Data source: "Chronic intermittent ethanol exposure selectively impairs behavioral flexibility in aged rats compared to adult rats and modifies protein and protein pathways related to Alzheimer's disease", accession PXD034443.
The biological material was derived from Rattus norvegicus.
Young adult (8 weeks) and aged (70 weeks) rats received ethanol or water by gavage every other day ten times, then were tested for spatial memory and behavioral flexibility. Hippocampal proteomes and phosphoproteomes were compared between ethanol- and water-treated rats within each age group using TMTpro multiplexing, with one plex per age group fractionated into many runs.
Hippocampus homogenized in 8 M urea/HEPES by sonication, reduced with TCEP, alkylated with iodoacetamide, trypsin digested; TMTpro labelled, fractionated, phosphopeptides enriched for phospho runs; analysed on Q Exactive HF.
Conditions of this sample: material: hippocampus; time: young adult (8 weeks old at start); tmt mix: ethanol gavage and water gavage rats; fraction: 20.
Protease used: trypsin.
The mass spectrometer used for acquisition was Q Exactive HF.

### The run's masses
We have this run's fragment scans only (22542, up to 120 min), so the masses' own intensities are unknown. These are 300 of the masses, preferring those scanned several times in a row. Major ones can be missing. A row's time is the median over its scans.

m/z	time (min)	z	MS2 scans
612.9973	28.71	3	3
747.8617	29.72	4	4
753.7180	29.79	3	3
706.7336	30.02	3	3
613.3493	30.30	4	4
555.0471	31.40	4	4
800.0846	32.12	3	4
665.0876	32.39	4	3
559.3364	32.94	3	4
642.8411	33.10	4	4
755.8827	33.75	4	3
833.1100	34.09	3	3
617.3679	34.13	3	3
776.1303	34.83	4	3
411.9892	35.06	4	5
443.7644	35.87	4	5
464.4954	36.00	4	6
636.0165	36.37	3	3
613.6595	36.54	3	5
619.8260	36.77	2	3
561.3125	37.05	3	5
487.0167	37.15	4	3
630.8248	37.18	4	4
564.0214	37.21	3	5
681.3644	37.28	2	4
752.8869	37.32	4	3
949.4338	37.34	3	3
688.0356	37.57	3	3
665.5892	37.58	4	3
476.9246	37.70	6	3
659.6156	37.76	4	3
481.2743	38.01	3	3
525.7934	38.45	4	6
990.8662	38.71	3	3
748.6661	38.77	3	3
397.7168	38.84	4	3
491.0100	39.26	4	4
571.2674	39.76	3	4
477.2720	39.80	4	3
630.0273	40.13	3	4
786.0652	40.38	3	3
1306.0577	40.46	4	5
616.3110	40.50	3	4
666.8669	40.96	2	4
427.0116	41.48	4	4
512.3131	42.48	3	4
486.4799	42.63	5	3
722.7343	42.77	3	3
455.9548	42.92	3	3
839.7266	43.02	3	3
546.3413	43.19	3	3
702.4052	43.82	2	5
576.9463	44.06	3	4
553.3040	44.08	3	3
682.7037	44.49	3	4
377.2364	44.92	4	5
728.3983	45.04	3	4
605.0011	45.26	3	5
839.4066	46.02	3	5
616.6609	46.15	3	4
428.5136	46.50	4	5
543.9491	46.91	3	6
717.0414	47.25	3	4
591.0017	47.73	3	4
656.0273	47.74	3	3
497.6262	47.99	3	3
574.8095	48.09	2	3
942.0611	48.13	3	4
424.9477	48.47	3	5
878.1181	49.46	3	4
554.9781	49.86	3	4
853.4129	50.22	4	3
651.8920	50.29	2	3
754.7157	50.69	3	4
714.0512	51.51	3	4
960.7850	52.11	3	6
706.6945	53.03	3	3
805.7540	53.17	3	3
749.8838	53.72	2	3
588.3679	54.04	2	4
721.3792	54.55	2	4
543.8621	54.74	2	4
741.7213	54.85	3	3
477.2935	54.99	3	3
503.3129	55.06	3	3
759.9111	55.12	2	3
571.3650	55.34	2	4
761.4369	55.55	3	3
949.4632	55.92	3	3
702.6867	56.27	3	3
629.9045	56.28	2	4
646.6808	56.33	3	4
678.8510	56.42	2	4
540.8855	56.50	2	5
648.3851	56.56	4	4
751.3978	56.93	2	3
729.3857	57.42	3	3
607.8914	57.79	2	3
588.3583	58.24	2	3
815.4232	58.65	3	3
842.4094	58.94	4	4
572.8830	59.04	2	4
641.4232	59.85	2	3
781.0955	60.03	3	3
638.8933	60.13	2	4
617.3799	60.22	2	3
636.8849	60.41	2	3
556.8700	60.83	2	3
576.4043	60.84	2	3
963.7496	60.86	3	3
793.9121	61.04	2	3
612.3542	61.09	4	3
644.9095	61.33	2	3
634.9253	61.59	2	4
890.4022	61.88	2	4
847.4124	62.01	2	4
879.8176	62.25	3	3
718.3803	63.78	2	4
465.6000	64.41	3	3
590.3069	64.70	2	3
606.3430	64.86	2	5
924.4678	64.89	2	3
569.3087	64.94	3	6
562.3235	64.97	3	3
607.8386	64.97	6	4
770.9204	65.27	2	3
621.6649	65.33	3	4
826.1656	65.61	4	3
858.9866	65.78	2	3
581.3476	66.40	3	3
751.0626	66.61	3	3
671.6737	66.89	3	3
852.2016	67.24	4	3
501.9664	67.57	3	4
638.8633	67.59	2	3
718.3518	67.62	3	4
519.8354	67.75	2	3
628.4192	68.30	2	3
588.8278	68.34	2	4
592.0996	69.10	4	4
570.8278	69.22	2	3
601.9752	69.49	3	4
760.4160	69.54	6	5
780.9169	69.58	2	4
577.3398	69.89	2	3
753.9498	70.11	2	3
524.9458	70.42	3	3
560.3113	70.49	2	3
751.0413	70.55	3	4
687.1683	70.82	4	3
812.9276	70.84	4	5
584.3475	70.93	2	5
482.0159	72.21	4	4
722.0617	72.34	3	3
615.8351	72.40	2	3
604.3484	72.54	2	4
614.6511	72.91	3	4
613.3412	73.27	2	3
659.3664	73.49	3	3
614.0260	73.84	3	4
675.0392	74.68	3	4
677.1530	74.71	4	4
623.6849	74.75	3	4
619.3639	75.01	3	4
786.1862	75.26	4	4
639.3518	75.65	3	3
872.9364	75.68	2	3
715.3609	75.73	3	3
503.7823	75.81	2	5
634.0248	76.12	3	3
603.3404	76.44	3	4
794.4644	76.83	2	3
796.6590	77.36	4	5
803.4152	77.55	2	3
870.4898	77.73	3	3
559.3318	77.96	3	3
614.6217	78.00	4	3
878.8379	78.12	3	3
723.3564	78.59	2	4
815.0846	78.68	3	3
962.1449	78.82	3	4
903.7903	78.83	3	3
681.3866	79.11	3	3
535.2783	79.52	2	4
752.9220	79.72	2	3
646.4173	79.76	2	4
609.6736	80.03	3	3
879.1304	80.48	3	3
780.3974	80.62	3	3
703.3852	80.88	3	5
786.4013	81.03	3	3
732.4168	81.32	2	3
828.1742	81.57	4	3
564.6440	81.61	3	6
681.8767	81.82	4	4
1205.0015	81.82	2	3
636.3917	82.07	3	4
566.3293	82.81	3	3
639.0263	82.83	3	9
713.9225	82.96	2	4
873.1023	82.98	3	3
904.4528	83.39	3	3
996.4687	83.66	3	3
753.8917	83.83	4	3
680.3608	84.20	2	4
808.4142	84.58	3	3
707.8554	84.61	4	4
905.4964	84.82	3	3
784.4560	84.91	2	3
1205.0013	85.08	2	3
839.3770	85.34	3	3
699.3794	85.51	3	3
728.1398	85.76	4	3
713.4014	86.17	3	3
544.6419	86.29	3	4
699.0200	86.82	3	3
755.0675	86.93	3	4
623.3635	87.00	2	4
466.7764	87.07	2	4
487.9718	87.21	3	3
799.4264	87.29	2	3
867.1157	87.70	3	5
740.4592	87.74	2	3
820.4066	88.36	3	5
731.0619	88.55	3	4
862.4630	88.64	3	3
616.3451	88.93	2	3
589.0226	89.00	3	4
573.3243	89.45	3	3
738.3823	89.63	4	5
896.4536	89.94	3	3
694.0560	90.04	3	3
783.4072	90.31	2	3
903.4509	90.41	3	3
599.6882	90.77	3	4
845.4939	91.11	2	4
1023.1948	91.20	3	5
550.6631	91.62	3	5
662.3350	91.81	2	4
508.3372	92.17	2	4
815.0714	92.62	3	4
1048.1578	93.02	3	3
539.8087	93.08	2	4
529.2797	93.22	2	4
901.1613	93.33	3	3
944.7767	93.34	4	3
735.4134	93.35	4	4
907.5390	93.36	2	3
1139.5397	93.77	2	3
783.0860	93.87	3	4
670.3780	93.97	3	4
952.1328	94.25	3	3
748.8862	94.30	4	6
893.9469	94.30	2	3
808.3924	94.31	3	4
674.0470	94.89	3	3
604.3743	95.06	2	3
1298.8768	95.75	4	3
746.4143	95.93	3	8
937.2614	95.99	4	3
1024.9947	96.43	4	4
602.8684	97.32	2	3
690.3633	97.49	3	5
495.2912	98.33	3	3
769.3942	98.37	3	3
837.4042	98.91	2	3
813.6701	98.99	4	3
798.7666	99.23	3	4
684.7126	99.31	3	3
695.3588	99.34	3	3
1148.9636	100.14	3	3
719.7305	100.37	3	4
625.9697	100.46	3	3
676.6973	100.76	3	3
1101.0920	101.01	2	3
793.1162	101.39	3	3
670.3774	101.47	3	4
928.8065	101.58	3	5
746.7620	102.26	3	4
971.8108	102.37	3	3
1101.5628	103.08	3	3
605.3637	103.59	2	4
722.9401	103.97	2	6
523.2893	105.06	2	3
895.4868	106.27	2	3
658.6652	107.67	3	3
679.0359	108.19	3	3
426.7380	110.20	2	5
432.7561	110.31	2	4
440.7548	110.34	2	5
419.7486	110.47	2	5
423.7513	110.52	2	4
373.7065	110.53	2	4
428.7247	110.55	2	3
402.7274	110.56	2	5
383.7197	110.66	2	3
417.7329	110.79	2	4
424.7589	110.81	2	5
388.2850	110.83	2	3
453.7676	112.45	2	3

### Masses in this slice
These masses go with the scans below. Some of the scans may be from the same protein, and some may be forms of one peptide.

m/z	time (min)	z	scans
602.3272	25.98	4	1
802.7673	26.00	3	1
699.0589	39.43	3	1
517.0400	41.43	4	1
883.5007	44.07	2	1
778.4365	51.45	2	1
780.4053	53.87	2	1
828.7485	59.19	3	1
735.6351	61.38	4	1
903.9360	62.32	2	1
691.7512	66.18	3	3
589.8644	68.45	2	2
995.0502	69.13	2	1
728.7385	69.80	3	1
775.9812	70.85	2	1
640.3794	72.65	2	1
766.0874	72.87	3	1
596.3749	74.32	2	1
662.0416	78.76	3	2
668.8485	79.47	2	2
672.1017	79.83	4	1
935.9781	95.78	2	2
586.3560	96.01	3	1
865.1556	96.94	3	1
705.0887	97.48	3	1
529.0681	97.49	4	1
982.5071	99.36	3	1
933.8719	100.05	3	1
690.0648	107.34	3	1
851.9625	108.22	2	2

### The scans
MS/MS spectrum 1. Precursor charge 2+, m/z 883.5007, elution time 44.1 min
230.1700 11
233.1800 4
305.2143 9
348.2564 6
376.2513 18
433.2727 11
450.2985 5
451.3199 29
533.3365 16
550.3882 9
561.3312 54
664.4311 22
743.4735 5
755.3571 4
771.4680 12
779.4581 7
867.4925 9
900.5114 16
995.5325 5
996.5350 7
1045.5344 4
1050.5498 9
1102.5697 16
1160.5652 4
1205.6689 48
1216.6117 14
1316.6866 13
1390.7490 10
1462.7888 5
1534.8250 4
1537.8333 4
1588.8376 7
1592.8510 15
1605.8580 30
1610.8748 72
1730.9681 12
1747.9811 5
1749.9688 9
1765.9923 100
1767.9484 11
Fragment annotation: 1765.9923 -> parent | 561.3312 -> b3 | 1205.6689 -> y8 | 451.3199 -> y1 | 664.4311 -> y3 | 376.2513 -> b1 | 533.3365 -> a3 | 900.5114 -> b6 | 1102.5697 -> b8 | 1216.6117 -> b9 | 771.4680 -> b5 | 433.2727 -> b2 | 1390.7490 -> y10 | 305.2143 -> intact tag | 550.3882 -> y2 | 779.4581 -> y4 | 996.5350 -> y6 isotope | 348.2564 -> a1 | 995.5325 -> y6 | 743.4735 -> a5
Match: (tmtpro)-AGQPLESDNVK(tmtpro)
Reliability: confident, 99%
Alternatives: none in contention
Source protein: TBC1 domain family member 24 (Tbc1d24, A0A0G2K5B0)

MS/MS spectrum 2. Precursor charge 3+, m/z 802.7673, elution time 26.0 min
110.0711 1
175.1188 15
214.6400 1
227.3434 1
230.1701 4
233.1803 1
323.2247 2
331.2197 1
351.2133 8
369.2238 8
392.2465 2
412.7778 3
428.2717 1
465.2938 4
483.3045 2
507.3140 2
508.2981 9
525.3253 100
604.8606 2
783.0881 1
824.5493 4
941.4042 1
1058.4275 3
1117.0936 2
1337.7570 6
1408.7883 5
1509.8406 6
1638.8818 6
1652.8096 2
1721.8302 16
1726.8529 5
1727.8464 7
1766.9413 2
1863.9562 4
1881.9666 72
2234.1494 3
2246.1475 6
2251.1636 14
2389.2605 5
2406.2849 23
Fragment annotation: 525.3253 -> y4 | 1881.9666 -> b13 | 2406.2849 -> parent | 175.1188 -> y1 | 508.2981 -> y4-NH3 | 351.2133 -> internal PPR | 1337.7570 -> b7 | 1509.8406 -> b9 | 1638.8818 -> b10 | 1408.7883 -> b8 | 1863.9562 -> b13-H2O | 824.5493 -> b2 | 412.7778 -> b2++ | 1766.9413 -> b12 | 507.3140 -> y4-H2O | 392.2465 -> b1 | 604.8606 -> b6++ | 214.6400 -> y3++ | 428.2717 -> y3 | 331.2197 -> y2
Match: (tmtpro)-SK(tmtpro)PEGTEATEGADPPRR
Reliability: confident, 99%
Alternatives: none in contention
Source protein: Voltage-dependent N-type calcium channel subunit alpha-1B (Cacna1b, Q02294)

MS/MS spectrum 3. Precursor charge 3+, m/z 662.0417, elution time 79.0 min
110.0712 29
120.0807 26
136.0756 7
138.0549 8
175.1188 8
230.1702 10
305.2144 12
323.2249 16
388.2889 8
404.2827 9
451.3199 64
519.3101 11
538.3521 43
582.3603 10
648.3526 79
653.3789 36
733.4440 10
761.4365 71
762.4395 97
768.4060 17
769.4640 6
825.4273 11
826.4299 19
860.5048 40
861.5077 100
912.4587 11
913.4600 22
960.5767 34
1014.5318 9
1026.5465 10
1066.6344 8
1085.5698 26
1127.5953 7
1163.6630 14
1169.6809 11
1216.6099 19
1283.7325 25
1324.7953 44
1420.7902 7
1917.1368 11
Fragment annotation: 648.3526 -> b3 | 761.4365 -> b4 | 451.3199 -> y1 | 538.3521 -> y2 | 860.5048 -> b5 | 653.3789 -> y3 | 768.4060 -> y4 | 305.2144 -> intact tag | 912.4587 -> y6 | 519.3101 -> b2 | 825.4273 -> y5 | 733.4440 -> a4 | 404.2827 -> b1
Match: (tmtpro)-VDEIVVLSGDN(deam)SK(tmtpro)
Reliability: confident, 99%
Alternatives: none in contention
Source protein: Flotillin-2 (Flot2, Q9Z2S9)

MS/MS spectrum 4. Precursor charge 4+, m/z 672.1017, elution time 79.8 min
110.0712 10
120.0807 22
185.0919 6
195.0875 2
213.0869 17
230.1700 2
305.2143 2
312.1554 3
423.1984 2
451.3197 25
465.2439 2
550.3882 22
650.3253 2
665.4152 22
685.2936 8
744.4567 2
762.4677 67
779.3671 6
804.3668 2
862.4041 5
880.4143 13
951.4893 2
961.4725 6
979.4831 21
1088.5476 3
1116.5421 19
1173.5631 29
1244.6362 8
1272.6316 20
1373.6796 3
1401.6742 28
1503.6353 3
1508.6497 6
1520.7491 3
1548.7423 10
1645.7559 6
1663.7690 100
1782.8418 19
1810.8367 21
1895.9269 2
Fragment annotation: 1663.7690 -> b12 | 762.4677 -> y4 | 1173.5631 -> b8 | 1401.6742 -> b10 | 451.3197 -> y1 | 120.0807 -> F immonium | 550.3882 -> y2 | 665.4152 -> y3 | 979.4831 -> b6 | 1810.8367 -> b13 | 1272.6316 -> b9 | 1116.5421 -> b7 | 1782.8418 -> a13 | 213.0869 -> internal PD | 880.4143 -> b5 | 110.0712 -> H immonium | 1548.7423 -> b11 | 1244.6362 -> a9 | 961.4725 -> b6-H2O | 185.0919 -> internal PD-CO | 779.3671 -> b4 | 1645.7559 -> b12-H2O | 862.4041 -> b5-H2O | 1373.6796 -> a10 | 1520.7491 -> a11 | 312.1554 -> internal PDV | 1088.5476 -> a7 | 744.4567 -> y4-H2O | 465.2439 -> b1 | 305.2143 -> intact tag | 951.4893 -> a6 | 650.3253 -> b3 | 423.1984 -> internal HGVE | 195.0875 -> internal HG
Match: (tmtpro)-C(cam)ANETVHGVEFDFIPDVK(tmtpro)
Reliability: confident, 99%
Alternatives: none in contention
Source protein: Phosphoserine aminotransferase (Psat1, A0A0G2KAC0)

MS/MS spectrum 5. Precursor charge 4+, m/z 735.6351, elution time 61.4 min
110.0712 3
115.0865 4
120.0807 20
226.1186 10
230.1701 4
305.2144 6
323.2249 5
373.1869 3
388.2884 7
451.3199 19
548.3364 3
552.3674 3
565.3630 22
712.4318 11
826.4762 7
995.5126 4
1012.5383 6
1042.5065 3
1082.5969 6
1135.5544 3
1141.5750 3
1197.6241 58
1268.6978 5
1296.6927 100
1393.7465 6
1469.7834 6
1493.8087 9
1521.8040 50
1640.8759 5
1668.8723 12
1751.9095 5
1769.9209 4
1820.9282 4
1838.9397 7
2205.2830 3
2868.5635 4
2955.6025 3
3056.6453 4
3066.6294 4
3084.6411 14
Fragment annotation: 1296.6927 -> b6 | 1197.6241 -> b5 | 1521.8040 -> b8 | 565.3630 -> y2 | 120.0807 -> F immonium | 451.3199 -> y1 | 1668.8723 -> b9 | 712.4318 -> y3 | 226.1186 -> internal PQ | 1493.8087 -> a8 | 826.4762 -> y4 | 1838.9397 -> b11-H2O | 305.2144 -> intact tag | 1393.7465 -> b7 | 1082.5969 -> b4 | 1012.5383 -> y6 | 1751.9095 -> b10-H2O | 1268.6978 -> a6 | 1640.8759 -> a9 | 1769.9209 -> b10 | 995.5126 -> y6-NH3 | 373.1869 -> internal PQF | 548.3364 -> y2-NH3
Match: (tmtpro)-DK(tmtpro)DDDVPQFTSAGENFNK(tmtpro)
Reliability: confident, 99%
Alternatives: none in contention
Source protein: Cytosol aminopeptidase (Lap3, Q68FS4)

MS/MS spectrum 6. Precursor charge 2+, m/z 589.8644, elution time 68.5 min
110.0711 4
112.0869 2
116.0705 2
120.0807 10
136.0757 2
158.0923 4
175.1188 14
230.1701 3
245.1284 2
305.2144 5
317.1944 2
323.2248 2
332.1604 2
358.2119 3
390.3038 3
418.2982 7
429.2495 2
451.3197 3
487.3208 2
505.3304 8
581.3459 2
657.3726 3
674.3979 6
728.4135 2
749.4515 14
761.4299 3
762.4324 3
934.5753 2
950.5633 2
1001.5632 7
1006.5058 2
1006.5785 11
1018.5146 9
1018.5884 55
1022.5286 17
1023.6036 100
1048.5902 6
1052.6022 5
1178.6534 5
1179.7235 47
Fragment annotation: 175.1188 -> y1 | 749.4515 -> b4 | 120.0807 -> F immonium | 505.3304 -> b2 | 418.2982 -> b1 | 674.3979 -> y6 | 305.2144 -> intact tag | 158.0923 -> y1-NH3 | 358.2119 -> internal PFL | 761.4299 -> y7 | 390.3038 -> a1 | 657.3726 -> y6-NH3 | 487.3208 -> b2-H2O | 317.1944 -> y3 | 581.3459 -> parent-NH3++ | 429.2495 -> internal PFLA | 332.1604 -> internal SPF | 112.0869 -> R-NH3 immonium
Match: (tmtpro)-LSPFLAAR
Reliability: confident, 99%
Alternatives: none in contention
Source protein: TBC1 domain family member 24 (Tbc1d24, A0A0G2K5B0)

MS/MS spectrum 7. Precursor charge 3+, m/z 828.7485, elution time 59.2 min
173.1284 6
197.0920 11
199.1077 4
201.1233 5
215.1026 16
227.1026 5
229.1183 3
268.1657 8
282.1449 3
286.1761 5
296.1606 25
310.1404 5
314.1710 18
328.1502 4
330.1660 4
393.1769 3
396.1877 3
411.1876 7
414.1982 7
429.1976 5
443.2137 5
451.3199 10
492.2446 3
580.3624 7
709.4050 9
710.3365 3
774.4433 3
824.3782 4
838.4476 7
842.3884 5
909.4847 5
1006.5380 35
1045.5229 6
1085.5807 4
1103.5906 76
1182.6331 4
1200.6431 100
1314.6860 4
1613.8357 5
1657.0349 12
Fragment annotation: 1200.6431 -> y8 | 1103.5906 -> y7 | 1006.5380 -> y6 | 296.1606 -> b3-H2O | 314.1710 -> b3 | 215.1026 -> b2 | 197.0920 -> b2-H2O | 451.3199 -> y1 | 709.4050 -> y3 | 838.4476 -> y4 | 580.3624 -> y2 | 414.1982 -> internal PTTN | 173.1284 -> internal TV-CO | 286.1761 -> a3 | 201.1233 -> internal TV | 227.1026 -> internal EP | 310.1404 -> internal PET-H2O | 909.4847 -> y5 | 1613.8357 -> y12 | 443.2137 -> b4 | 429.1976 -> internal PETT | 199.1077 -> internal TP | 328.1502 -> internal PET | 1182.6331 -> y8-H2O | 330.1660 -> internal TVE | 1085.5807 -> y7-H2O | 1314.6860 -> y9 | 229.1183 -> internal VE | 492.2446 -> internal PPPAE
Match: (ac)-ATVEPETTPTTNPPPAEEEK(tmtpro)
Reliability: confident, 99%
Alternatives: none in contention
Source protein: Eukaryotic translation initiation factor 4E (Eif4e, P63074)

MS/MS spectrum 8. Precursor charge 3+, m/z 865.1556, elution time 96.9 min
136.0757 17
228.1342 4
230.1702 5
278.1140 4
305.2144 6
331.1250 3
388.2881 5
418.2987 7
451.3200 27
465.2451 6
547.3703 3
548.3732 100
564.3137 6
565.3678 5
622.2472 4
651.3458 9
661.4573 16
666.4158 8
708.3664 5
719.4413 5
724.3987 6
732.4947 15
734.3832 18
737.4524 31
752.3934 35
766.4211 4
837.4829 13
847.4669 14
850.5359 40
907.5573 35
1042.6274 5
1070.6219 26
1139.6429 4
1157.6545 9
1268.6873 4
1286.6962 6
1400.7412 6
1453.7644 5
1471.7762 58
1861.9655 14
Fragment annotation: 548.3732 -> y2 | 1471.7762 -> b11 | 850.5359 -> b5 | 907.5573 -> b6 | 737.4524 -> b4 | 451.3200 -> y1 | 1070.6219 -> b7 | 136.0757 -> Y immonium | 661.4573 -> y3 | 732.4947 -> y4 | 1861.9655 -> b14 | 1157.6545 -> b8 | 666.4158 -> b3 | 418.2987 -> b1 | 1286.6962 -> b9 | 1400.7412 -> b10 | 305.2144 -> intact tag | 565.3678 -> b2 | 1042.6274 -> a7 | 719.4413 -> b4-H2O | 1453.7644 -> b11-H2O | 1268.6873 -> b9-H2O | 1139.6429 -> b8-H2O | 228.1342 -> internal NL | 278.1140 -> internal YN | 331.1250 -> internal SEN
Match: (tmtpro)-LFTAIGYSENAYNLALPK(tmtpro)
Reliability: confident, 99%
Alternatives: none in contention
Source protein: Vacuolar protein sorting 13 homolog C (Vps13c, A0A8I5ZMR7)

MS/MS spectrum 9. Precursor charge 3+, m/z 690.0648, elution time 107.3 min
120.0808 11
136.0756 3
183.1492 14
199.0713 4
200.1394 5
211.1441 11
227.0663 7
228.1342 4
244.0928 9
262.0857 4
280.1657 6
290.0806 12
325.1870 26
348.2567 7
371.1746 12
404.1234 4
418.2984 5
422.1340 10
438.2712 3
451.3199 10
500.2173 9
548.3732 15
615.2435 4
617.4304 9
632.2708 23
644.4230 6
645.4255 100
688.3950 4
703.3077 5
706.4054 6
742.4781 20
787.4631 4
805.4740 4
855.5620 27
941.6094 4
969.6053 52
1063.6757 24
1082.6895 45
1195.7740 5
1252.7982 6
Fragment annotation: 645.4255 -> b3 | 969.6053 -> b6 | 1082.6895 -> b7 | 855.5620 -> b5 | 325.1870 -> internal NLP | 632.2708 -> y5 | 742.4781 -> b4 | 183.1492 -> internal LP-CO | 290.0806 -> internal C(cam)E | 371.1746 -> internal PLC(cam) | 211.1441 -> internal LP | 422.1340 -> y3 | 244.0928 -> y2-H2O | 617.4304 -> a3 | 500.2173 -> internal PLC(cam)E | 1252.7982 -> b9 | 418.2984 -> b1 | 200.1394 -> internal NL-CO | 1195.7740 -> b8 | 703.3077 -> y6 | 941.6094 -> a6 | 615.2435 -> y5-NH3 | 262.0857 -> internal C(cam)E-CO | 228.1342 -> internal NL | 404.1234 -> y3-H2O | 438.2712 -> internal NLPI
Match: (tmtpro)-LNLPINIIGLAPLC(cam)EN
Reliability: confident, 99%
Alternatives: none in contention
Source protein: Cytosol aminopeptidase (Lap3, Q68FS4)

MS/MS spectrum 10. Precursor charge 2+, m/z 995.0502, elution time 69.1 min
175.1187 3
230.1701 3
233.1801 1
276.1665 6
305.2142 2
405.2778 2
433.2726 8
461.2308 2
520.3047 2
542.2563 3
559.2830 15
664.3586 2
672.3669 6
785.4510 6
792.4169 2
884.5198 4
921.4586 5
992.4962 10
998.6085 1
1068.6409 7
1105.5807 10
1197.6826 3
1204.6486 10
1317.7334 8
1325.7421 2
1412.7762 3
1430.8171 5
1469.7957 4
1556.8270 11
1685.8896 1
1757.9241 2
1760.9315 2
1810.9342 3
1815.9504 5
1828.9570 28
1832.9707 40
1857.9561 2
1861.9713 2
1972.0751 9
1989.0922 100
Fragment annotation: 1989.0922 -> parent | 559.2830 -> y5 | 1556.8270 -> y15 | 1105.5807 -> b8 | 992.4962 -> b7 | 1204.6486 -> b9 | 1317.7334 -> b10 | 433.2726 -> b1 | 1068.6409 -> y10 | 276.1665 -> y2 | 672.3669 -> y6 | 785.4510 -> y7 | 1430.8171 -> b11 | 921.4586 -> b6 | 1469.7957 -> y14 | 884.5198 -> y8 | 542.2563 -> y5-NH3 | 1197.6826 -> y11 | 175.1187 -> y1 | 1412.7762 -> y13 | 792.4169 -> b5 | 305.2142 -> intact tag | 1325.7421 -> y12 | 520.3047 -> b2 | 405.2778 -> a1 | 664.3586 -> b4
Match: (tmtpro)-QSGSQEALVLLPGETR
Reliability: confident, 99%
Alternatives: none in contention
Source protein: Vacuolar protein sorting 13 homolog C (Vps13c, A0A8I5ZMR7)

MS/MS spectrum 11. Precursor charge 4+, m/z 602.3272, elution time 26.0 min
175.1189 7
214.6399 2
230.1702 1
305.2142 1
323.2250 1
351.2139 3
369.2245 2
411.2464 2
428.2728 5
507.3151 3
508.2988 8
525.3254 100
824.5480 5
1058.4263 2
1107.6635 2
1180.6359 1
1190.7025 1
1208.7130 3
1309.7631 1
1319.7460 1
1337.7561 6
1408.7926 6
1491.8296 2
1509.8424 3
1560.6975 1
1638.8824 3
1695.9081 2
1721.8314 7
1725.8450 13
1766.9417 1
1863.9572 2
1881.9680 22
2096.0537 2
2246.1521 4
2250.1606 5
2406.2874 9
Same neutral mass as scan 2, in a different charge state and at about the same time. Recurring here: scan 2's b9, b10, b12, b13, y1, y3, y3++ and y4.
Fragment annotation: 525.3254 -> y4 | 1881.9680 -> b13 | 2406.2874 -> parent | 508.2988 -> y4-NH3 | 175.1189 -> y1 | 1337.7561 -> b7 | 1408.7926 -> b8 | 824.5480 -> b2 | 428.2728 -> y3 | 1638.8824 -> b10 | 1509.8424 -> b9 | 507.3151 -> y4-H2O | 1208.7130 -> b6 | 351.2139 -> internal PPR | 214.6399 -> y3++ | 1695.9081 -> b11 | 1107.6635 -> b5 | 411.2464 -> y3-NH3 | 1491.8296 -> b9-H2O | 1863.9572 -> b13-H2O | 1766.9417 -> b12 | 1319.7460 -> b7-H2O | 305.2142 -> intact tag | 1190.7025 -> b6-H2O | 1309.7631 -> a7
Match: (tmtpro)-SK(tmtpro)PEGTEATEGADPPRR
Reliability: confident, 99%
Alternatives: none in contention
Source protein: Voltage-dependent N-type calcium channel subunit alpha-1B (Cacna1b, Q02294)

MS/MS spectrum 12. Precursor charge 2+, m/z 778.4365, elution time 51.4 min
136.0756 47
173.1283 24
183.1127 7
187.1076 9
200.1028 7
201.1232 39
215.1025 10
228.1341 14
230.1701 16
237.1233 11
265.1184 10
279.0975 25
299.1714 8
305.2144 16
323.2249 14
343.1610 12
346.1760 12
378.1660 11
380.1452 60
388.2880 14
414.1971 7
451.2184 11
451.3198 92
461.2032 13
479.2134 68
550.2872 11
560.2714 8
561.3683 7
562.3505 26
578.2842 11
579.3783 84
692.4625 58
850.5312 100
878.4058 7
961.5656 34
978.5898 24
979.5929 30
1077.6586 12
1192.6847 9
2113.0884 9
Fragment annotation: 850.5312 -> y5 | 451.3198 -> y1 | 579.3783 -> y2 | 479.2134 -> b4 | 380.1452 -> internal TYD | 692.4625 -> y3 | 136.0756 -> Y immonium | 201.1232 -> b2 | 961.5656 -> y6-NH3 | 562.3505 -> y2-NH3 | 279.0975 -> internal YD | 173.1283 -> a2 | 978.5898 -> y6 | 305.2144 -> intact tag | 228.1341 -> internal VQ | 461.2032 -> b4-H2O | 1077.6586 -> y7 | 343.1610 -> internal DVQ | 346.1760 -> b3-H2O | 237.1233 -> internal TY-CO | 378.1660 -> internal YDV | 451.2184 -> a4 | 550.2872 -> a5 | 578.2842 -> b5 | 265.1184 -> internal TY | 215.1025 -> internal DV | 187.1076 -> internal DV-CO | 1192.6847 -> y8 | 299.1714 -> internal VQA | 560.2714 -> b5-H2O | 561.3683 -> y2-H2O | 414.1971 -> internal DVQA | 200.1028 -> internal QA | 183.1127 -> b2-H2O
Match: VTYDVQASLQK(tmtpro)
Reliability: confident, 99%
Alternatives: none in contention
Source protein: AP-3 complex subunit delta-1 (Ap3d1, F7F0K5)

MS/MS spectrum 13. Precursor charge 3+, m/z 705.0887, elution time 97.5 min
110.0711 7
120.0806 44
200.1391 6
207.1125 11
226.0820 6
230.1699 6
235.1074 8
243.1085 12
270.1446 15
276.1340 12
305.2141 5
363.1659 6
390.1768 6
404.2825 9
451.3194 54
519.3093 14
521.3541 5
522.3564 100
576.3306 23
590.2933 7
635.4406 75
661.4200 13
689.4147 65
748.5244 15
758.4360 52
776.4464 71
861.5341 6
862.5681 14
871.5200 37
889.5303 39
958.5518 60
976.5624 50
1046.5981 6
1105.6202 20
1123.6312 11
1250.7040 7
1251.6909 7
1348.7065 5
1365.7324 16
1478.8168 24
Fragment annotation: 522.3564 -> y2 | 635.4406 -> y3 | 776.4464 -> b5 | 689.4147 -> b4 | 958.5518 -> b7-H2O | 451.3194 -> y1 | 758.4360 -> b5-H2O | 976.5624 -> b7 | 120.0806 -> F immonium | 889.5303 -> b6 | 871.5200 -> b6-H2O | 1478.8168 -> b11 | 576.3306 -> b3 | 1105.6202 -> b8-H2O | 1365.7324 -> b10 | 748.5244 -> y4 | 862.5681 -> y5 | 519.3093 -> b2 | 661.4200 -> a4 | 243.1085 -> internal QN | 276.1340 -> internal FQ | 207.1125 -> internal SF-CO | 1123.6312 -> b8 | 404.2825 -> b1 | 235.1074 -> internal SF | 1251.6909 -> b9 | 390.1768 -> internal FQN | 363.1659 -> internal SFQ | 861.5341 -> a6 | 305.2141 -> intact tag | 1348.7065 -> b10-NH3
Match: (tmtpro)-VDGISISFQNLLAK(tmtpro)
Reliability: confident, 99%
Alternatives: none in contention
Source protein: AP-3 complex subunit delta-1 (Ap3d1, F7F0K5)

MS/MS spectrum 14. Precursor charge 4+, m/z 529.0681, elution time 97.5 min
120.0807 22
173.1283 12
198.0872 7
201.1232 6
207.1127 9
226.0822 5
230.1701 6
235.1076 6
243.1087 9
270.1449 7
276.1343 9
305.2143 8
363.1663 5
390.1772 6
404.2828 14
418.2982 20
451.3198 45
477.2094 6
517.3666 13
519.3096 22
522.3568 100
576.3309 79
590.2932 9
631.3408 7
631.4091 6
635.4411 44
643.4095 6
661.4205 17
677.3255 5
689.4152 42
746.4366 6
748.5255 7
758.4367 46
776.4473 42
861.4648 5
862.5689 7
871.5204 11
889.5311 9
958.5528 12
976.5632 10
The same neutral mass as scan 13, at another charge and at about the same time. Recurring here: that scan's b5, b6, b7, y1, y2, y3, y4 and y5.
Fragment annotation: 522.3568 -> y2 | 576.3309 -> b3 | 758.4367 -> b5-H2O | 451.3198 -> y1 | 635.4411 -> y3 | 776.4473 -> b5 | 689.4152 -> b4 | 519.3096 -> b2 | 120.0807 -> F immonium | 661.4205 -> a4 | 404.2828 -> b1 | 958.5528 -> b7-H2O | 173.1283 -> internal IS-CO | 871.5204 -> b6-H2O | 976.5632 -> b7 | 889.5311 -> b6 | 276.1343 -> internal FQ | 243.1087 -> internal QN | 207.1127 -> internal SF-CO | 305.2143 -> intact tag | 748.5255 -> y4 | 862.5689 -> y5 | 390.1772 -> internal FQN | 477.2094 -> internal SFQN | 201.1232 -> internal IS | 235.1076 -> internal SF | 363.1663 -> internal SFQ
Match: (tmtpro)-VDGISISFQNLLAK(tmtpro)
Reliability: confident, 99%
Alternatives: none in contention
Source protein: AP-3 complex subunit delta-1 (Ap3d1, F7F0K5)

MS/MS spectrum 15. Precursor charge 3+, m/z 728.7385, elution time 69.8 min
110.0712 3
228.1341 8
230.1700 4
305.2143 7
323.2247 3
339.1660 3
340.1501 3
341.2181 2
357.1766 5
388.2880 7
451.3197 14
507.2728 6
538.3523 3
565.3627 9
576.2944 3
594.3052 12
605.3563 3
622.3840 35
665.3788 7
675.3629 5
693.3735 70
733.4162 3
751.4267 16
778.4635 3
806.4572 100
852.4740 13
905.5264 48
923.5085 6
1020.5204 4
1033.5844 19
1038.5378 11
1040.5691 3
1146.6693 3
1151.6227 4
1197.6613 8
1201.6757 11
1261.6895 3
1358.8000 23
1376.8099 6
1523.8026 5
Fragment annotation: 806.4572 -> b5 | 693.3735 -> b4 | 905.5264 -> b6 | 622.3840 -> y3 | 1033.5844 -> b7 | 751.4267 -> y4 | 451.3197 -> y1 | 852.4740 -> y5 | 594.3052 -> b3 | 1038.5378 -> y7 | 565.3627 -> y2 | 228.1341 -> internal VQ | 665.3788 -> a4 | 305.2143 -> intact tag | 923.5085 -> y6 | 507.2728 -> b2 | 675.3629 -> b4-H2O | 357.1766 -> internal QID | 1020.5204 -> y7-H2O | 1151.6227 -> y8 | 778.4635 -> a5 | 1146.6693 -> b8 | 605.3563 -> y3-NH3 | 733.4162 -> y4-H2O | 1261.6895 -> b9 | 576.2944 -> b3-H2O | 341.2181 -> internal LVQ
Match: (tmtpro)-SDSVLVQIDATEGNK(tmtpro)
Reliability: confident, 99%
Alternatives: none in contention
Source protein: Vacuolar protein sorting 13 homolog C (Vps13c, A0A8I5ZMR7)

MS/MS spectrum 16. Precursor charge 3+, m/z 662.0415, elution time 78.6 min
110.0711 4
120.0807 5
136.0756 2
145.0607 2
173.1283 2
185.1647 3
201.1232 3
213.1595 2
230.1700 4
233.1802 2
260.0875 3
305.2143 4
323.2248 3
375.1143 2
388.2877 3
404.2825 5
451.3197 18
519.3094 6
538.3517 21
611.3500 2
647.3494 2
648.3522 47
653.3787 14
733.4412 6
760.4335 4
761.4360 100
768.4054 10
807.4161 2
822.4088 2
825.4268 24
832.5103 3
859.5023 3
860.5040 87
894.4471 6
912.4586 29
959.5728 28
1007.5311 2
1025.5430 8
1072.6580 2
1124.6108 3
The same precursor as scan 3 and at about the same time. Shared peaks include scan 3's b4, b5, y1, y2, y3, y4, y5 and y6.
Fragment annotation: 761.4360 -> b4 | 860.5040 -> b5 | 648.3522 -> b3 | 912.4586 -> y6 | 959.5728 -> b6 | 825.4268 -> y5 | 538.3517 -> y2 | 451.3197 -> y1 | 653.3787 -> y3 | 768.4054 -> y4 | 1025.5430 -> y7 | 519.3094 -> b2 | 733.4412 -> a4 | 894.4471 -> y6-H2O | 404.2825 -> b1 | 305.2143 -> intact tag | 185.1647 -> internal IV-CO | 201.1232 -> internal LS | 832.5103 -> a5 | 1124.6108 -> y8 | 260.0875 -> internal SGD | 375.1143 -> internal SGDN(deam) | 807.4161 -> y5-H2O | 145.0607 -> internal SG | 1007.5311 -> y7-H2O | 213.1595 -> internal IV | 173.1283 -> internal LS-CO | 1072.6580 -> b7
Match: (tmtpro)-VDEIVVLSGDN(deam)SK(tmtpro)
Reliability: confident, 99%
Alternatives: none in contention
Source protein: Flotillin-2 (Flot2, Q9Z2S9)

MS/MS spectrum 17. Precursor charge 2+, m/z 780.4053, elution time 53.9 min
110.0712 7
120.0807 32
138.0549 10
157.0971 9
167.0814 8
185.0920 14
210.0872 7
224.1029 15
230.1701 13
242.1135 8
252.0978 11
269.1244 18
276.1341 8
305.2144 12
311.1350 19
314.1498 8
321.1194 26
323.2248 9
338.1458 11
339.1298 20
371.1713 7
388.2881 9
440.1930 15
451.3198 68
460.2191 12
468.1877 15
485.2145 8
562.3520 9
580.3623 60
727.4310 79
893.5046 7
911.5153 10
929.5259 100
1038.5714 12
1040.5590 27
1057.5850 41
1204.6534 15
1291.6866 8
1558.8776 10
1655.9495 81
Fragment annotation: 929.5259 -> y5 | 727.4310 -> y3 | 451.3198 -> y1 | 580.3623 -> y2 | 1057.5850 -> y6 | 120.0807 -> F immonium | 1040.5590 -> y6-NH3 | 339.1298 -> b4-NH3 | 269.1244 -> b3 | 224.1029 -> internal GPS-H2O | 1204.6534 -> y7 | 185.0920 -> internal PS | 305.2144 -> intact tag | 460.2191 -> internal PSFQ | 252.0978 -> b3-NH3 | 338.1458 -> b4-H2O | 911.5153 -> y5-H2O | 157.0971 -> internal PS-CO | 562.3520 -> y2-H2O | 242.1135 -> internal GPS | 276.1341 -> internal FQ | 167.0814 -> internal PS-H2O | 1291.6866 -> y8 | 485.2145 -> b5-H2O
Match: NGPSFQTTFEK(tmtpro)
Reliability: confident, 99%
Alternatives: none in contention
Source protein: Vacuolar protein sorting 13 homolog C (Vps13c, A0A8I5ZMR7)

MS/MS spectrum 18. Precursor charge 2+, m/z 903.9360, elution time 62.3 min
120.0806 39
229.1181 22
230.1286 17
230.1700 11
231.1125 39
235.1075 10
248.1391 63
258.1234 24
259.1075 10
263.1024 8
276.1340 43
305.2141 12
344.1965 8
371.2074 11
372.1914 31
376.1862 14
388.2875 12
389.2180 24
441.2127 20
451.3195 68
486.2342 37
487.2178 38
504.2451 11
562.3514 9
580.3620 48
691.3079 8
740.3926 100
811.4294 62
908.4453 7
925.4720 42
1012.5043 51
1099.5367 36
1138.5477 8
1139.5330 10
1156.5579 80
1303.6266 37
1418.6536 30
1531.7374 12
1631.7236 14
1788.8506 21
Fragment annotation: 740.3926 -> y3 | 1156.5579 -> y8 | 451.3195 -> y1 | 248.1391 -> a2 | 811.4294 -> y4 | 1012.5043 -> y6 | 580.3620 -> y2 | 276.1340 -> b2 | 925.4720 -> y5 | 120.0806 -> F immonium | 487.2178 -> b4-NH3 | 486.2342 -> b4-H2O | 1303.6266 -> y9 | 1099.5367 -> y7 | 372.1914 -> b3-NH3 | 1418.6536 -> y10 | 258.1234 -> b2-H2O | 389.2180 -> b3 | 229.1181 -> internal LD | 376.1862 -> internal FLD | 305.2141 -> intact tag | 1531.7374 -> y11 | 371.2074 -> b3-H2O | 504.2451 -> b4 | 235.1075 -> internal DF-CO | 259.1075 -> b2-NH3 | 1139.5330 -> y8-NH3 | 562.3514 -> y2-H2O | 691.3079 -> b6-NH3 | 263.1024 -> internal DF | 1138.5477 -> y8-H2O | 908.4453 -> y5-NH3
Match: QFLDFGSSNAC(cam)EK(tmtpro)
Reliability: confident, 99%
Alternatives: none in contention
Source protein: [Pyruvate dehydrogenase (acetyl-transferring)] kinase isozyme 2, mitochondrial (Pdk2, Q64536)

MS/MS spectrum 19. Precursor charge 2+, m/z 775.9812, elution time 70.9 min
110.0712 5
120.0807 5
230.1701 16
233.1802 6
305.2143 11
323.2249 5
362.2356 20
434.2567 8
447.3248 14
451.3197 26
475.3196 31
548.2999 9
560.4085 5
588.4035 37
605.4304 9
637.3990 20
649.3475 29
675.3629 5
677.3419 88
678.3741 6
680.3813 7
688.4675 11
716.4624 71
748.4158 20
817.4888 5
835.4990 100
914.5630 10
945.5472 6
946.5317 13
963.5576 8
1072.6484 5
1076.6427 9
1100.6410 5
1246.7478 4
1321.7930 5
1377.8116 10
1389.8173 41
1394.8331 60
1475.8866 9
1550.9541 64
Fragment annotation: 835.4990 -> y4 | 716.4624 -> b4 | 1550.9541 -> parent | 588.4035 -> b3 | 475.3196 -> b2 | 451.3197 -> y1 | 362.2356 -> b1 | 637.3990 -> y2 | 447.3248 -> a2 | 946.5317 -> y5-NH3 | 688.4675 -> a4 | 305.2143 -> intact tag | 914.5630 -> b6 | 1076.6427 -> y6 | 963.5576 -> y5 | 945.5472 -> y5-H2O | 817.4888 -> y4-H2O | 1072.6484 -> a7 | 1100.6410 -> b7 | 560.4085 -> a3
Match: (tmtpro)-GILQPTWK(tmtpro)
Reliability: confident, 99%
Alternatives: none in contention
Source protein: Phosphatidate cytidylyltransferase 1 (Cds1, O35052)

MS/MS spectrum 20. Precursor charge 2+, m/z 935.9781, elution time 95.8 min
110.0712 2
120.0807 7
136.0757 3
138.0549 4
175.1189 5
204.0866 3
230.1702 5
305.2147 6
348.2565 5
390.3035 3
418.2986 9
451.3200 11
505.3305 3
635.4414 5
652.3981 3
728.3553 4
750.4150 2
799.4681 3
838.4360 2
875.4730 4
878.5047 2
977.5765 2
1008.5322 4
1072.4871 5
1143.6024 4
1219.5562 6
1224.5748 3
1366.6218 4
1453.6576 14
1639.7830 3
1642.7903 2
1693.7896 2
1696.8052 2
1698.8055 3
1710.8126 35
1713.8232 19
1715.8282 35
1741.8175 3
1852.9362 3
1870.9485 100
Fragment annotation: 1870.9485 -> parent | 1453.6576 -> y12 | 418.2986 -> b1 | 120.0807 -> F immonium | 305.2147 -> intact tag | 1219.5562 -> y10 | 175.1189 -> y1 | 1072.4871 -> y9 | 1366.6218 -> y11 | 728.3553 -> y5 | 1143.6024 -> b8 | 505.3305 -> b2 | 390.3035 -> a1 | 799.4681 -> b4 | 652.3981 -> b3
Match: (tmtpro)-LSFFGTGEC(cam)FVFR
Reliability: confident, 99%
Alternatives: none in contention
Source protein: TBC1 domain family member 24 (Tbc1d24, A0A0G2K5B0)

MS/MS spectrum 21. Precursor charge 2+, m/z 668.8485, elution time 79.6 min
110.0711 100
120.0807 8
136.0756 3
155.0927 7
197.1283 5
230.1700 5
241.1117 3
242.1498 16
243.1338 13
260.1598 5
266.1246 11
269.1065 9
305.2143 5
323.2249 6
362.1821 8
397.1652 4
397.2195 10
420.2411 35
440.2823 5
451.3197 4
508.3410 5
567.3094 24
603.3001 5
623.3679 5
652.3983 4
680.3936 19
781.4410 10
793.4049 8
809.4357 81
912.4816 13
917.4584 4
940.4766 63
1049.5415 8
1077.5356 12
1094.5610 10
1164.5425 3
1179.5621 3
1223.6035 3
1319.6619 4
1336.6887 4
Fragment annotation: 110.0711 -> H immonium | 809.4357 -> b4 | 940.4766 -> b5 | 420.2411 -> b1 | 567.3094 -> b2 | 680.3936 -> b3 | 242.1498 -> y2-H2O | 912.4816 -> a5 | 243.1338 -> y2-NH3 | 1077.5356 -> b6 | 266.1246 -> internal HQ | 397.2195 -> y3 | 781.4410 -> a4 | 269.1065 -> internal MH | 1049.5415 -> a6 | 120.0807 -> F immonium | 260.1598 -> y2 | 305.2143 -> intact tag | 603.3001 -> b7++ | 397.1652 -> internal MHQ | 1336.6887 -> parent | 652.3983 -> a3 | 917.4584 -> y7 | 241.1117 -> internal MH-CO
Match: (tmtpro)-N(deam)FLEMHQL
Reliability: confident, 99%
Alternatives: none in contention
Source protein: Phosphoserine aminotransferase (Psat1, A0A0G2KAC0)

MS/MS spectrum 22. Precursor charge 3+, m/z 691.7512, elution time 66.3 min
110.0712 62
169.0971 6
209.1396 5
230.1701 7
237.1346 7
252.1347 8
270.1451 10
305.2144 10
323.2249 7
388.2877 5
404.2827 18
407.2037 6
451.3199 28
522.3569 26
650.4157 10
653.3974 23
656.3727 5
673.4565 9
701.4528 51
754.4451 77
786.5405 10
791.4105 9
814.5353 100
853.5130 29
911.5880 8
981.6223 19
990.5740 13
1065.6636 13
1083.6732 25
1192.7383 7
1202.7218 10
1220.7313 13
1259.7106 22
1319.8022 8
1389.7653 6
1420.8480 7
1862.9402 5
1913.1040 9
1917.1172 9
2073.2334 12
Fragment annotation: 814.5353 -> b5 | 754.4451 -> y4 | 110.0712 -> H immonium | 701.4528 -> b4 | 853.5130 -> y5 | 451.3199 -> y1 | 522.3569 -> y2 | 1083.6732 -> b8 | 653.3974 -> y3 | 1259.7106 -> y9 | 404.2827 -> b1 | 1065.6636 -> b8-H2O | 990.5740 -> y6 | 1220.7313 -> b9 | 2073.2334 -> parent | 270.1451 -> internal PAT | 1202.7218 -> b9-H2O | 786.5405 -> a5 | 305.2144 -> intact tag | 673.4565 -> a4 | 252.1347 -> internal PAT-H2O | 1319.8022 -> b10 | 911.5880 -> b6 | 1420.8480 -> b11 | 237.1346 -> internal HV | 1192.7383 -> a9 | 169.0971 -> internal PA | 407.2037 -> internal PATH | 209.1396 -> internal HV-CO
Match: (tmtpro)-VSPLLPATHVTMAK(tmtpro)
Reliability: confident, 99%
Alternatives: none in contention
Source protein: Isoleucine--tRNA ligase, mitochondrial (Iars2, A0A0G2K261)

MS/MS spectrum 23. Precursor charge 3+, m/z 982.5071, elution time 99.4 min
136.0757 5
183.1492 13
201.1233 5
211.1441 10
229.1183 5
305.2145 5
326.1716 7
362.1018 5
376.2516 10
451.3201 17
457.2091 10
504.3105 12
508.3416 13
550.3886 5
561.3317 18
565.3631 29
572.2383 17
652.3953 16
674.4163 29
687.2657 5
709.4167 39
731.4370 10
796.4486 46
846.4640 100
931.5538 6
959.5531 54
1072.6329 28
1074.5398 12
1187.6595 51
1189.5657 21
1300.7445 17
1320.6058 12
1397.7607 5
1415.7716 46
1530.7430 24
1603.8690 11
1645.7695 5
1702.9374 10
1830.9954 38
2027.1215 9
Fragment annotation: 846.4640 -> b6 | 959.5531 -> b7 | 1187.6595 -> b9 | 796.4486 -> y6 | 1415.7716 -> b11 | 709.4167 -> y5 | 565.3631 -> y3 | 674.4163 -> b4 | 1072.6329 -> b8 | 1530.7430 -> y12 | 1189.5657 -> y9 | 561.3317 -> b3 | 451.3201 -> y1 | 572.2383 -> internal PLMDD | 1300.7445 -> b10 | 652.3953 -> y4 | 508.3416 -> y2 | 183.1492 -> internal PL-CO | 504.3105 -> b2 | 1320.6058 -> y10 | 1074.5398 -> y8 | 731.4370 -> b5 | 211.1441 -> internal PL | 457.2091 -> internal DPLM | 376.2516 -> b1 | 326.1716 -> internal IDP | 931.5538 -> a7 | 136.0757 -> Y immonium | 229.1183 -> internal DI | 201.1233 -> internal DI-CO | 1397.7607 -> b11-H2O | 362.1018 -> internal MDD | 305.2145 -> intact tag | 1645.7695 -> y13
Match: (tmtpro)-AQGLGDIIDIDPLMDDYSGSGGK(tmtpro)
Reliability: confident, 99%
Alternatives: none in contention
Source protein: Kinesin-like protein KIF1B (Kif1b, O88658)

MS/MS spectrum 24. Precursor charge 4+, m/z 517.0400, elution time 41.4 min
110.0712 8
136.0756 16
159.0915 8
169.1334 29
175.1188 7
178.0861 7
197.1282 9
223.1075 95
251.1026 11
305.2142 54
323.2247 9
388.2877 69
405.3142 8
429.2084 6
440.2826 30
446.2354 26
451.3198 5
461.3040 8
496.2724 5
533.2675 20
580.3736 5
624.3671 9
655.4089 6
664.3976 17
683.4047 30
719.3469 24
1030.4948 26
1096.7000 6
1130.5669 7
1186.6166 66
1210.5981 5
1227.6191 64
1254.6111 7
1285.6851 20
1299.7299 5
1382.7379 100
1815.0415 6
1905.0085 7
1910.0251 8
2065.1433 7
Fragment annotation: 305.2142 -> intact tag | 446.2354 -> y4 | 719.3469 -> y6 | 533.2675 -> y5 | 136.0756 -> Y immonium | 159.0915 -> W immonium | 175.1188 -> y1 | 2065.1433 -> parent | 429.2084 -> y4-NH3
Match: (tmtpro)-SYK(tmtpro)PVYWSPSSR
Reliability: probable, 90%
Alternatives: none in contention
Source protein: Isoleucine--tRNA ligase, mitochondrial (Iars2, A0A0G2K261)

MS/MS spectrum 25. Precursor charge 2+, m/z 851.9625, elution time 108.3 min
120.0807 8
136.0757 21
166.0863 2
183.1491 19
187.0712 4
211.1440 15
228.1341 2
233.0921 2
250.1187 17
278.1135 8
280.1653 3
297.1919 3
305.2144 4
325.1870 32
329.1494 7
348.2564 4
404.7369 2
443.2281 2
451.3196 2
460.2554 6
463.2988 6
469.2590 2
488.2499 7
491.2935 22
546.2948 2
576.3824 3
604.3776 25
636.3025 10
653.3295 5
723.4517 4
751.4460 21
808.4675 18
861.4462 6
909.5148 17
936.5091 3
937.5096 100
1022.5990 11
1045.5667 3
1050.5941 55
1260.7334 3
Fragment annotation: 937.5096 -> b5 | 1050.5941 -> b6 | 325.1870 -> internal PLN | 604.3776 -> b2 | 491.2935 -> b1 | 751.4460 -> b3 | 136.0757 -> Y immonium | 183.1491 -> internal LP-CO | 808.4675 -> b4 | 250.1187 -> internal NY-CO | 909.5148 -> a5 | 211.1440 -> internal LP | 1022.5990 -> a6 | 636.3025 -> y5-NH3 | 278.1135 -> internal NY | 120.0807 -> F immonium | 488.2499 -> internal PLNY | 329.1494 -> y2 | 463.2988 -> a1 | 653.3295 -> y5 | 305.2144 -> intact tag | 723.4517 -> a3 | 187.0712 -> internal GE | 1260.7334 -> b8 | 576.3824 -> a2 | 166.0863 -> y1 | 228.1341 -> internal LN
Match: (tmtpro)-WLFGELPLNYF
Reliability: confident, 99%
Alternatives: none in contention
Source protein: TBC1 domain family member 24 (Tbc1d24, A0A0G2K5B0)

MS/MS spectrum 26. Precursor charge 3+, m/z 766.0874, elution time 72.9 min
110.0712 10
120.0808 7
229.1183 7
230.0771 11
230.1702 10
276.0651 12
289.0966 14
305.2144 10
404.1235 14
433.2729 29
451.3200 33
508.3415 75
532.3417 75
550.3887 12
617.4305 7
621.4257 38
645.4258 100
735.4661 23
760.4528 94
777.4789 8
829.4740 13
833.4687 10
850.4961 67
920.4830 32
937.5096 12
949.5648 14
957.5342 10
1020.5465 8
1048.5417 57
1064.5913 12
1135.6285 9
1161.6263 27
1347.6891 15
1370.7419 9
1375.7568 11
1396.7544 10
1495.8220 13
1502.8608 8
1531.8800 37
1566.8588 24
Fragment annotation: 645.4258 -> b3 | 760.4528 -> b4 | 508.3415 -> y2 | 532.3417 -> b2 | 850.4961 -> y5 | 1048.5417 -> b6 | 621.4257 -> y3 | 451.3200 -> y1 | 920.4830 -> b5 | 433.2729 -> b1 | 1161.6263 -> b7 | 735.4661 -> y4 | 1347.6891 -> b9 | 289.0966 -> internal C(cam)Q | 404.1235 -> internal DC(cam)Q | 949.5648 -> y6 | 276.0651 -> internal DC(cam) | 1064.5913 -> y7 | 230.0771 -> internal N(deam)N | 305.2144 -> intact tag | 833.4687 -> y5-NH3 | 1135.6285 -> y8 | 1020.5465 -> a6 | 617.4305 -> a3 | 229.1183 -> internal ID
Match: (tmtpro)-QVIDC(cam)QLADVN(deam)NLGK(tmtpro)
Reliability: probable, 95%
Alternatives: (tmtpro)-QVIDC(cam)QLADVNN(deam)LGK(tmtpro) (unlikely, 5%)
Source protein: Cytosol aminopeptidase (Lap3, Q68FS4)

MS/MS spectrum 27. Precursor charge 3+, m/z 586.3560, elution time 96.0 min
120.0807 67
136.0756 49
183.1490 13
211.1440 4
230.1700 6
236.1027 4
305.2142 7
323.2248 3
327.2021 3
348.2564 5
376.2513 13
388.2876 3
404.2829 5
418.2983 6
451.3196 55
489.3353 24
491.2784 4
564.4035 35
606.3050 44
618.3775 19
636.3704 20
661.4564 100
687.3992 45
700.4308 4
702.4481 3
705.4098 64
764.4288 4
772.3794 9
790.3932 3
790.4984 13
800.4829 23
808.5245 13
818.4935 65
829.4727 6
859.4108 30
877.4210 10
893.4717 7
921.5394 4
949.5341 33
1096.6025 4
Fragment annotation: 661.4564 -> y3 | 120.0807 -> F immonium | 818.4935 -> b5 | 705.4098 -> b4 | 451.3196 -> y1 | 687.3992 -> b4-H2O | 564.4035 -> y2 | 949.5341 -> b6 | 489.3353 -> b2 | 800.4829 -> b5-H2O | 618.3775 -> b3 | 376.2513 -> b1 | 808.5245 -> y4 | 183.1490 -> internal PL-CO | 790.4984 -> a5 | 305.2142 -> intact tag | 348.2564 -> a1 | 921.5394 -> a6 | 211.1440 -> internal PL | 1096.6025 -> b7
Match: (tmtpro)-ALESLMFPLK(tmtpro)
Reliability: confident, 99%
Alternatives: none in contention
Source protein: SET binding factor 2 (Sbf2, A0A8I6A009)

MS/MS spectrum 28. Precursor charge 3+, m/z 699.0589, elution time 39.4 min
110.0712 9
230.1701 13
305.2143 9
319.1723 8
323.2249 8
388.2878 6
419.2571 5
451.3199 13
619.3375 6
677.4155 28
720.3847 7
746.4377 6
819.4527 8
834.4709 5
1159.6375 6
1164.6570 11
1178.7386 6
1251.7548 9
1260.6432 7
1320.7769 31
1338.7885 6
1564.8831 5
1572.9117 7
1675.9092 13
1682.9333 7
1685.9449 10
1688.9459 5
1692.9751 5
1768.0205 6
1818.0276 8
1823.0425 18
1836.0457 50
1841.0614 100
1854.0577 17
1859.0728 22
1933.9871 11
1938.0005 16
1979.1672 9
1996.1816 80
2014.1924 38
Fragment annotation: 1320.7769 -> b7-H3PO4 | 677.4155 -> y3 | 451.3199 -> y1 | 1251.7548 -> b6 | 305.2143 -> intact tag | 819.4527 -> b5 | 720.3847 -> b4 | 619.3375 -> b3 | 746.4377 -> y4-H3PO4 | 1178.7386 -> y5-H3PO4 | 419.2571 -> b1
Match: (tmtpro)-NAETVK(tmtpro)S(ph)PEK(tmtpro)
Reliability: confident, 99%
Alternatives: none in contention
Source protein: AP-3 complex subunit delta-1 (Ap3d1, F7F0K5)

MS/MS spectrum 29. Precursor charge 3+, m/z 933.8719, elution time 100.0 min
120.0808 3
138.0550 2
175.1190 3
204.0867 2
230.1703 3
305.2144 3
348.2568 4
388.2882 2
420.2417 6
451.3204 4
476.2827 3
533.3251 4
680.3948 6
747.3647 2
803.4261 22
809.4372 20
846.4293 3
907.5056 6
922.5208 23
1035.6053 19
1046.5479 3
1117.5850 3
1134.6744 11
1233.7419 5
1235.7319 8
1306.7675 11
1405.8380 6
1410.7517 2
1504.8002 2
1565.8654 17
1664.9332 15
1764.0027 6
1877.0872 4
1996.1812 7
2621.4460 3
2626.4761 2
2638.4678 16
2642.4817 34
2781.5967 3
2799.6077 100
Fragment annotation: 922.5208 -> b5 | 803.4261 -> y7 | 809.4372 -> b4 | 1035.6053 -> b6 | 1565.8654 -> y11 | 1664.9332 -> y12 | 1306.7675 -> y9 | 1134.6744 -> b7 | 1235.7319 -> y8 | 1996.1812 -> b12 | 420.2417 -> b1 | 1764.0027 -> y13 | 680.3948 -> b3 | 1405.8380 -> y10 | 1233.7419 -> b8 | 1877.0872 -> y14 | 533.3251 -> b2 | 120.0808 -> F immonium | 305.2144 -> intact tag | 175.1190 -> y1 | 476.2827 -> y4
Match: (tmtpro)-DLFELLVVC(cam)VAK(tmtpro)PTETISR selected as M+1
Reliability: confident, 99%
Alternatives: none in contention
Source protein: ARFGEF family member 3 (Arfgef3, A0A8I5ZMK5)

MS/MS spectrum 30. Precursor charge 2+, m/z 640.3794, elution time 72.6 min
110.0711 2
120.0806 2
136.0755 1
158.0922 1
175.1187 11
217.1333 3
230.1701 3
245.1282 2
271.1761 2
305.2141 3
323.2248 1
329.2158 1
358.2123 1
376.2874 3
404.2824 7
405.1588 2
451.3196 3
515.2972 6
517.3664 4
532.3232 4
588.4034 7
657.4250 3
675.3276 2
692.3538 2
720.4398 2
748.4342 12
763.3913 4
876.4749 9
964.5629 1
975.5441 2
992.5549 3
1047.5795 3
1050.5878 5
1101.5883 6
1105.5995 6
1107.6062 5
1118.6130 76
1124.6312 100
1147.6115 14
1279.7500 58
Fragment annotation: 1279.7500 -> parent | 748.4342 -> b4 | 175.1187 -> y1 | 876.4749 -> y7 | 588.4034 -> b3 | 404.2824 -> b1 | 515.2972 -> y4-NH3 | 532.3232 -> y4 | 763.3913 -> y6 | 517.3664 -> b2 | 992.5549 -> b6 | 305.2141 -> intact tag | 376.2874 -> a1 | 675.3276 -> y5-NH3 | 120.0806 -> F immonium | 692.3538 -> y5 | 271.1761 -> y2-NH3 | 720.4398 -> a4 | 405.1588 -> internal C(cam)PF | 964.5629 -> a6 | 158.0922 -> y1-NH3 | 358.2123 -> internal PFL
Match: (tmtpro)-VLAC(cam)PFLR
Reliability: confident, 99%
Alternatives: none in contention
Source protein: Vacuolar protein sorting 13 homolog C (Vps13c, A0A8I5ZMR7)

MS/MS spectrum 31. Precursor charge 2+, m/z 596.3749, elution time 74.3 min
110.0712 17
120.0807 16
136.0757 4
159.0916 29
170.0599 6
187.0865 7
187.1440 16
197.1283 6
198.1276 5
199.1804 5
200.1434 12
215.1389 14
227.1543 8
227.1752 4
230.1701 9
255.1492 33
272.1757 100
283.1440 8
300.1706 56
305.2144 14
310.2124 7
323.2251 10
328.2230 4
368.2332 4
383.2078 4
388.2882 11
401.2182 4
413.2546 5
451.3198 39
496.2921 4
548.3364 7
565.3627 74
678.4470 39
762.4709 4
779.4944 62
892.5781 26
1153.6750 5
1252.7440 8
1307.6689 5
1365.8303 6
Fragment annotation: 272.1757 -> a2 | 565.3627 -> y2 | 779.4944 -> y4 | 300.1706 -> b2 | 451.3198 -> y1 | 678.4470 -> y3 | 159.0916 -> W immonium | 892.5781 -> y5 | 187.1440 -> internal IT-CO | 305.2144 -> intact tag | 215.1389 -> internal IT | 310.2124 -> internal LIT-H2O | 548.3364 -> y2-NH3 | 197.1283 -> internal IT-H2O | 413.2546 -> b3 | 199.1804 -> internal LI-CO | 496.2921 -> b4-H2O | 762.4709 -> y4-NH3 | 328.2230 -> internal LIT | 227.1752 -> internal LI
Match: WLITLNK(tmtpro)
Reliability: confident, 99%
Alternatives: none in contention
Source protein: Eukaryotic translation initiation factor 4E (Eif4e, P63074)

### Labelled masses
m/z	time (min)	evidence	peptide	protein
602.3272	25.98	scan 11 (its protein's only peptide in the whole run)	(tmtpro)-SK(tmtpro)PEGTEATEGADPPRR	Cacna1b (rests on one peptide)
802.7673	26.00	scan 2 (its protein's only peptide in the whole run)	(tmtpro)-SK(tmtpro)PEGTEATEGADPPRR	Cacna1b (rests on one peptide)
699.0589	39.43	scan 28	(tmtpro)-NAETVK(tmtpro)S(ph)PEK(tmtpro)	Ap3d1
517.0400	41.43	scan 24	(tmtpro)-SYK(tmtpro)PVYWSPSSR	Iars2
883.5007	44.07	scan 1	(tmtpro)-AGQPLESDNVK(tmtpro)	Tbc1d24
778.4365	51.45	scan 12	VTYDVQASLQK(tmtpro)	Ap3d1
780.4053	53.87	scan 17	NGPSFQTTFEK(tmtpro)	Vps13c
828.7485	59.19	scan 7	(ac)-ATVEPETTPTTNPPPAEEEK(tmtpro)	Eif4e
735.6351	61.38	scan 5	(tmtpro)-DK(tmtpro)DDDVPQFTSAGENFNK(tmtpro)	Lap3
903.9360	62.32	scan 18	QFLDFGSSNAC(cam)EK(tmtpro)	Pdk2
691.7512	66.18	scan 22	(tmtpro)-VSPLLPATHVTMAK(tmtpro)	Iars2
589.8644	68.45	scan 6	(tmtpro)-LSPFLAAR	Tbc1d24
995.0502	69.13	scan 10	(tmtpro)-QSGSQEALVLLPGETR	Vps13c
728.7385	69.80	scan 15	(tmtpro)-SDSVLVQIDATEGNK(tmtpro)	Vps13c
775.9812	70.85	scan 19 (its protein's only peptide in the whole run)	(tmtpro)-GILQPTWK(tmtpro)	Cds1 (rests on one peptide)
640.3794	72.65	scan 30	(tmtpro)-VLAC(cam)PFLR	Vps13c
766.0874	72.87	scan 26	(tmtpro)-QVIDC(cam)QLADVN(deam)NLGK(tmtpro) (site uncertain)	Lap3
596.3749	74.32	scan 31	WLITLNK(tmtpro)	Eif4e
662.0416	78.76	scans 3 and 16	(tmtpro)-VDEIVVLSGDN(deam)SK(tmtpro)	Flot2
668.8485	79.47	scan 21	(tmtpro)-N(deam)FLEMHQL	Psat1
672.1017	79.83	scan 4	(tmtpro)-C(cam)ANETVHGVEFDFIPDVK(tmtpro)	Psat1
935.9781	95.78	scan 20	(tmtpro)-LSFFGTGEC(cam)FVFR	Tbc1d24
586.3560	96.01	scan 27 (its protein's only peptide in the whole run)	(tmtpro)-ALESLMFPLK(tmtpro)	Sbf2 (rests on one peptide)
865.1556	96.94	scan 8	(tmtpro)-LFTAIGYSENAYNLALPK(tmtpro)	Vps13c
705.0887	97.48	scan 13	(tmtpro)-VDGISISFQNLLAK(tmtpro)	Ap3d1
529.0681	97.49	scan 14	(tmtpro)-VDGISISFQNLLAK(tmtpro)	Ap3d1
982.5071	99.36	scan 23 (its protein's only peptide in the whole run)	(tmtpro)-AQGLGDIIDIDPLMDDYSGSGGK(tmtpro)	Kif1b (rests on one peptide)
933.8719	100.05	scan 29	(tmtpro)-DLFELLVVC(cam)VAK(tmtpro)PTETISR selected as M+1	Arfgef3
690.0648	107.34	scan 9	(tmtpro)-LNLPINIIGLAPLC(cam)EN	Lap3
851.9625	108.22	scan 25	(tmtpro)-WLFGELPLNYF	Tbc1d24

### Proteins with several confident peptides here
- Scans 1, 6, 20 and 25: 4 peptides of TBC1 domain family member 24 (Tbc1d24, A0A0G2K5B0). These scans cover residues 215-225, 256-266, 422-434 and 482-489 of its 562 residues.
- Scans 4 and 21: 2 peptides of Phosphoserine aminotransferase (Psat1, A0A0G2KAC0). These scans cover residues 152-169 and 363-370 of its 370 residues.
- Scans 5, 9 and 26: 3 peptides of Cytosol aminopeptidase (Lap3, Q68FS4). These scans cover residues 44-61, 322-337 and 441-455 of its 519 residues.
- Scans 7 and 31: 2 peptides of Eukaryotic translation initiation factor 4E (Eif4e, P63074). These scans cover residues 2-21 and 113-119 of its 217 residues.
- Scans 8, 10, 15, 17 and 30: 5 peptides of Vacuolar protein sorting 13 homolog C (Vps13c, A0A8I5ZMR7). These scans cover residues 484-501, 977-987, 2128-2135, 2495-2509 and 2964-2979 of its 3718 residues.
- Scans 12, 13, 14 and 28: 3 peptides of AP-3 complex subunit delta-1 (Ap3d1, F7F0K5). These scans cover residues 819-828, 984-994 and 1125-1138 of its 1204 residues.
- Scans 22 and 24: 2 peptides of Isoleucine--tRNA ligase, mitochondrial (Iars2, A0A0G2K261). These scans cover residues 239-250 and 373-386 of its 986 residues.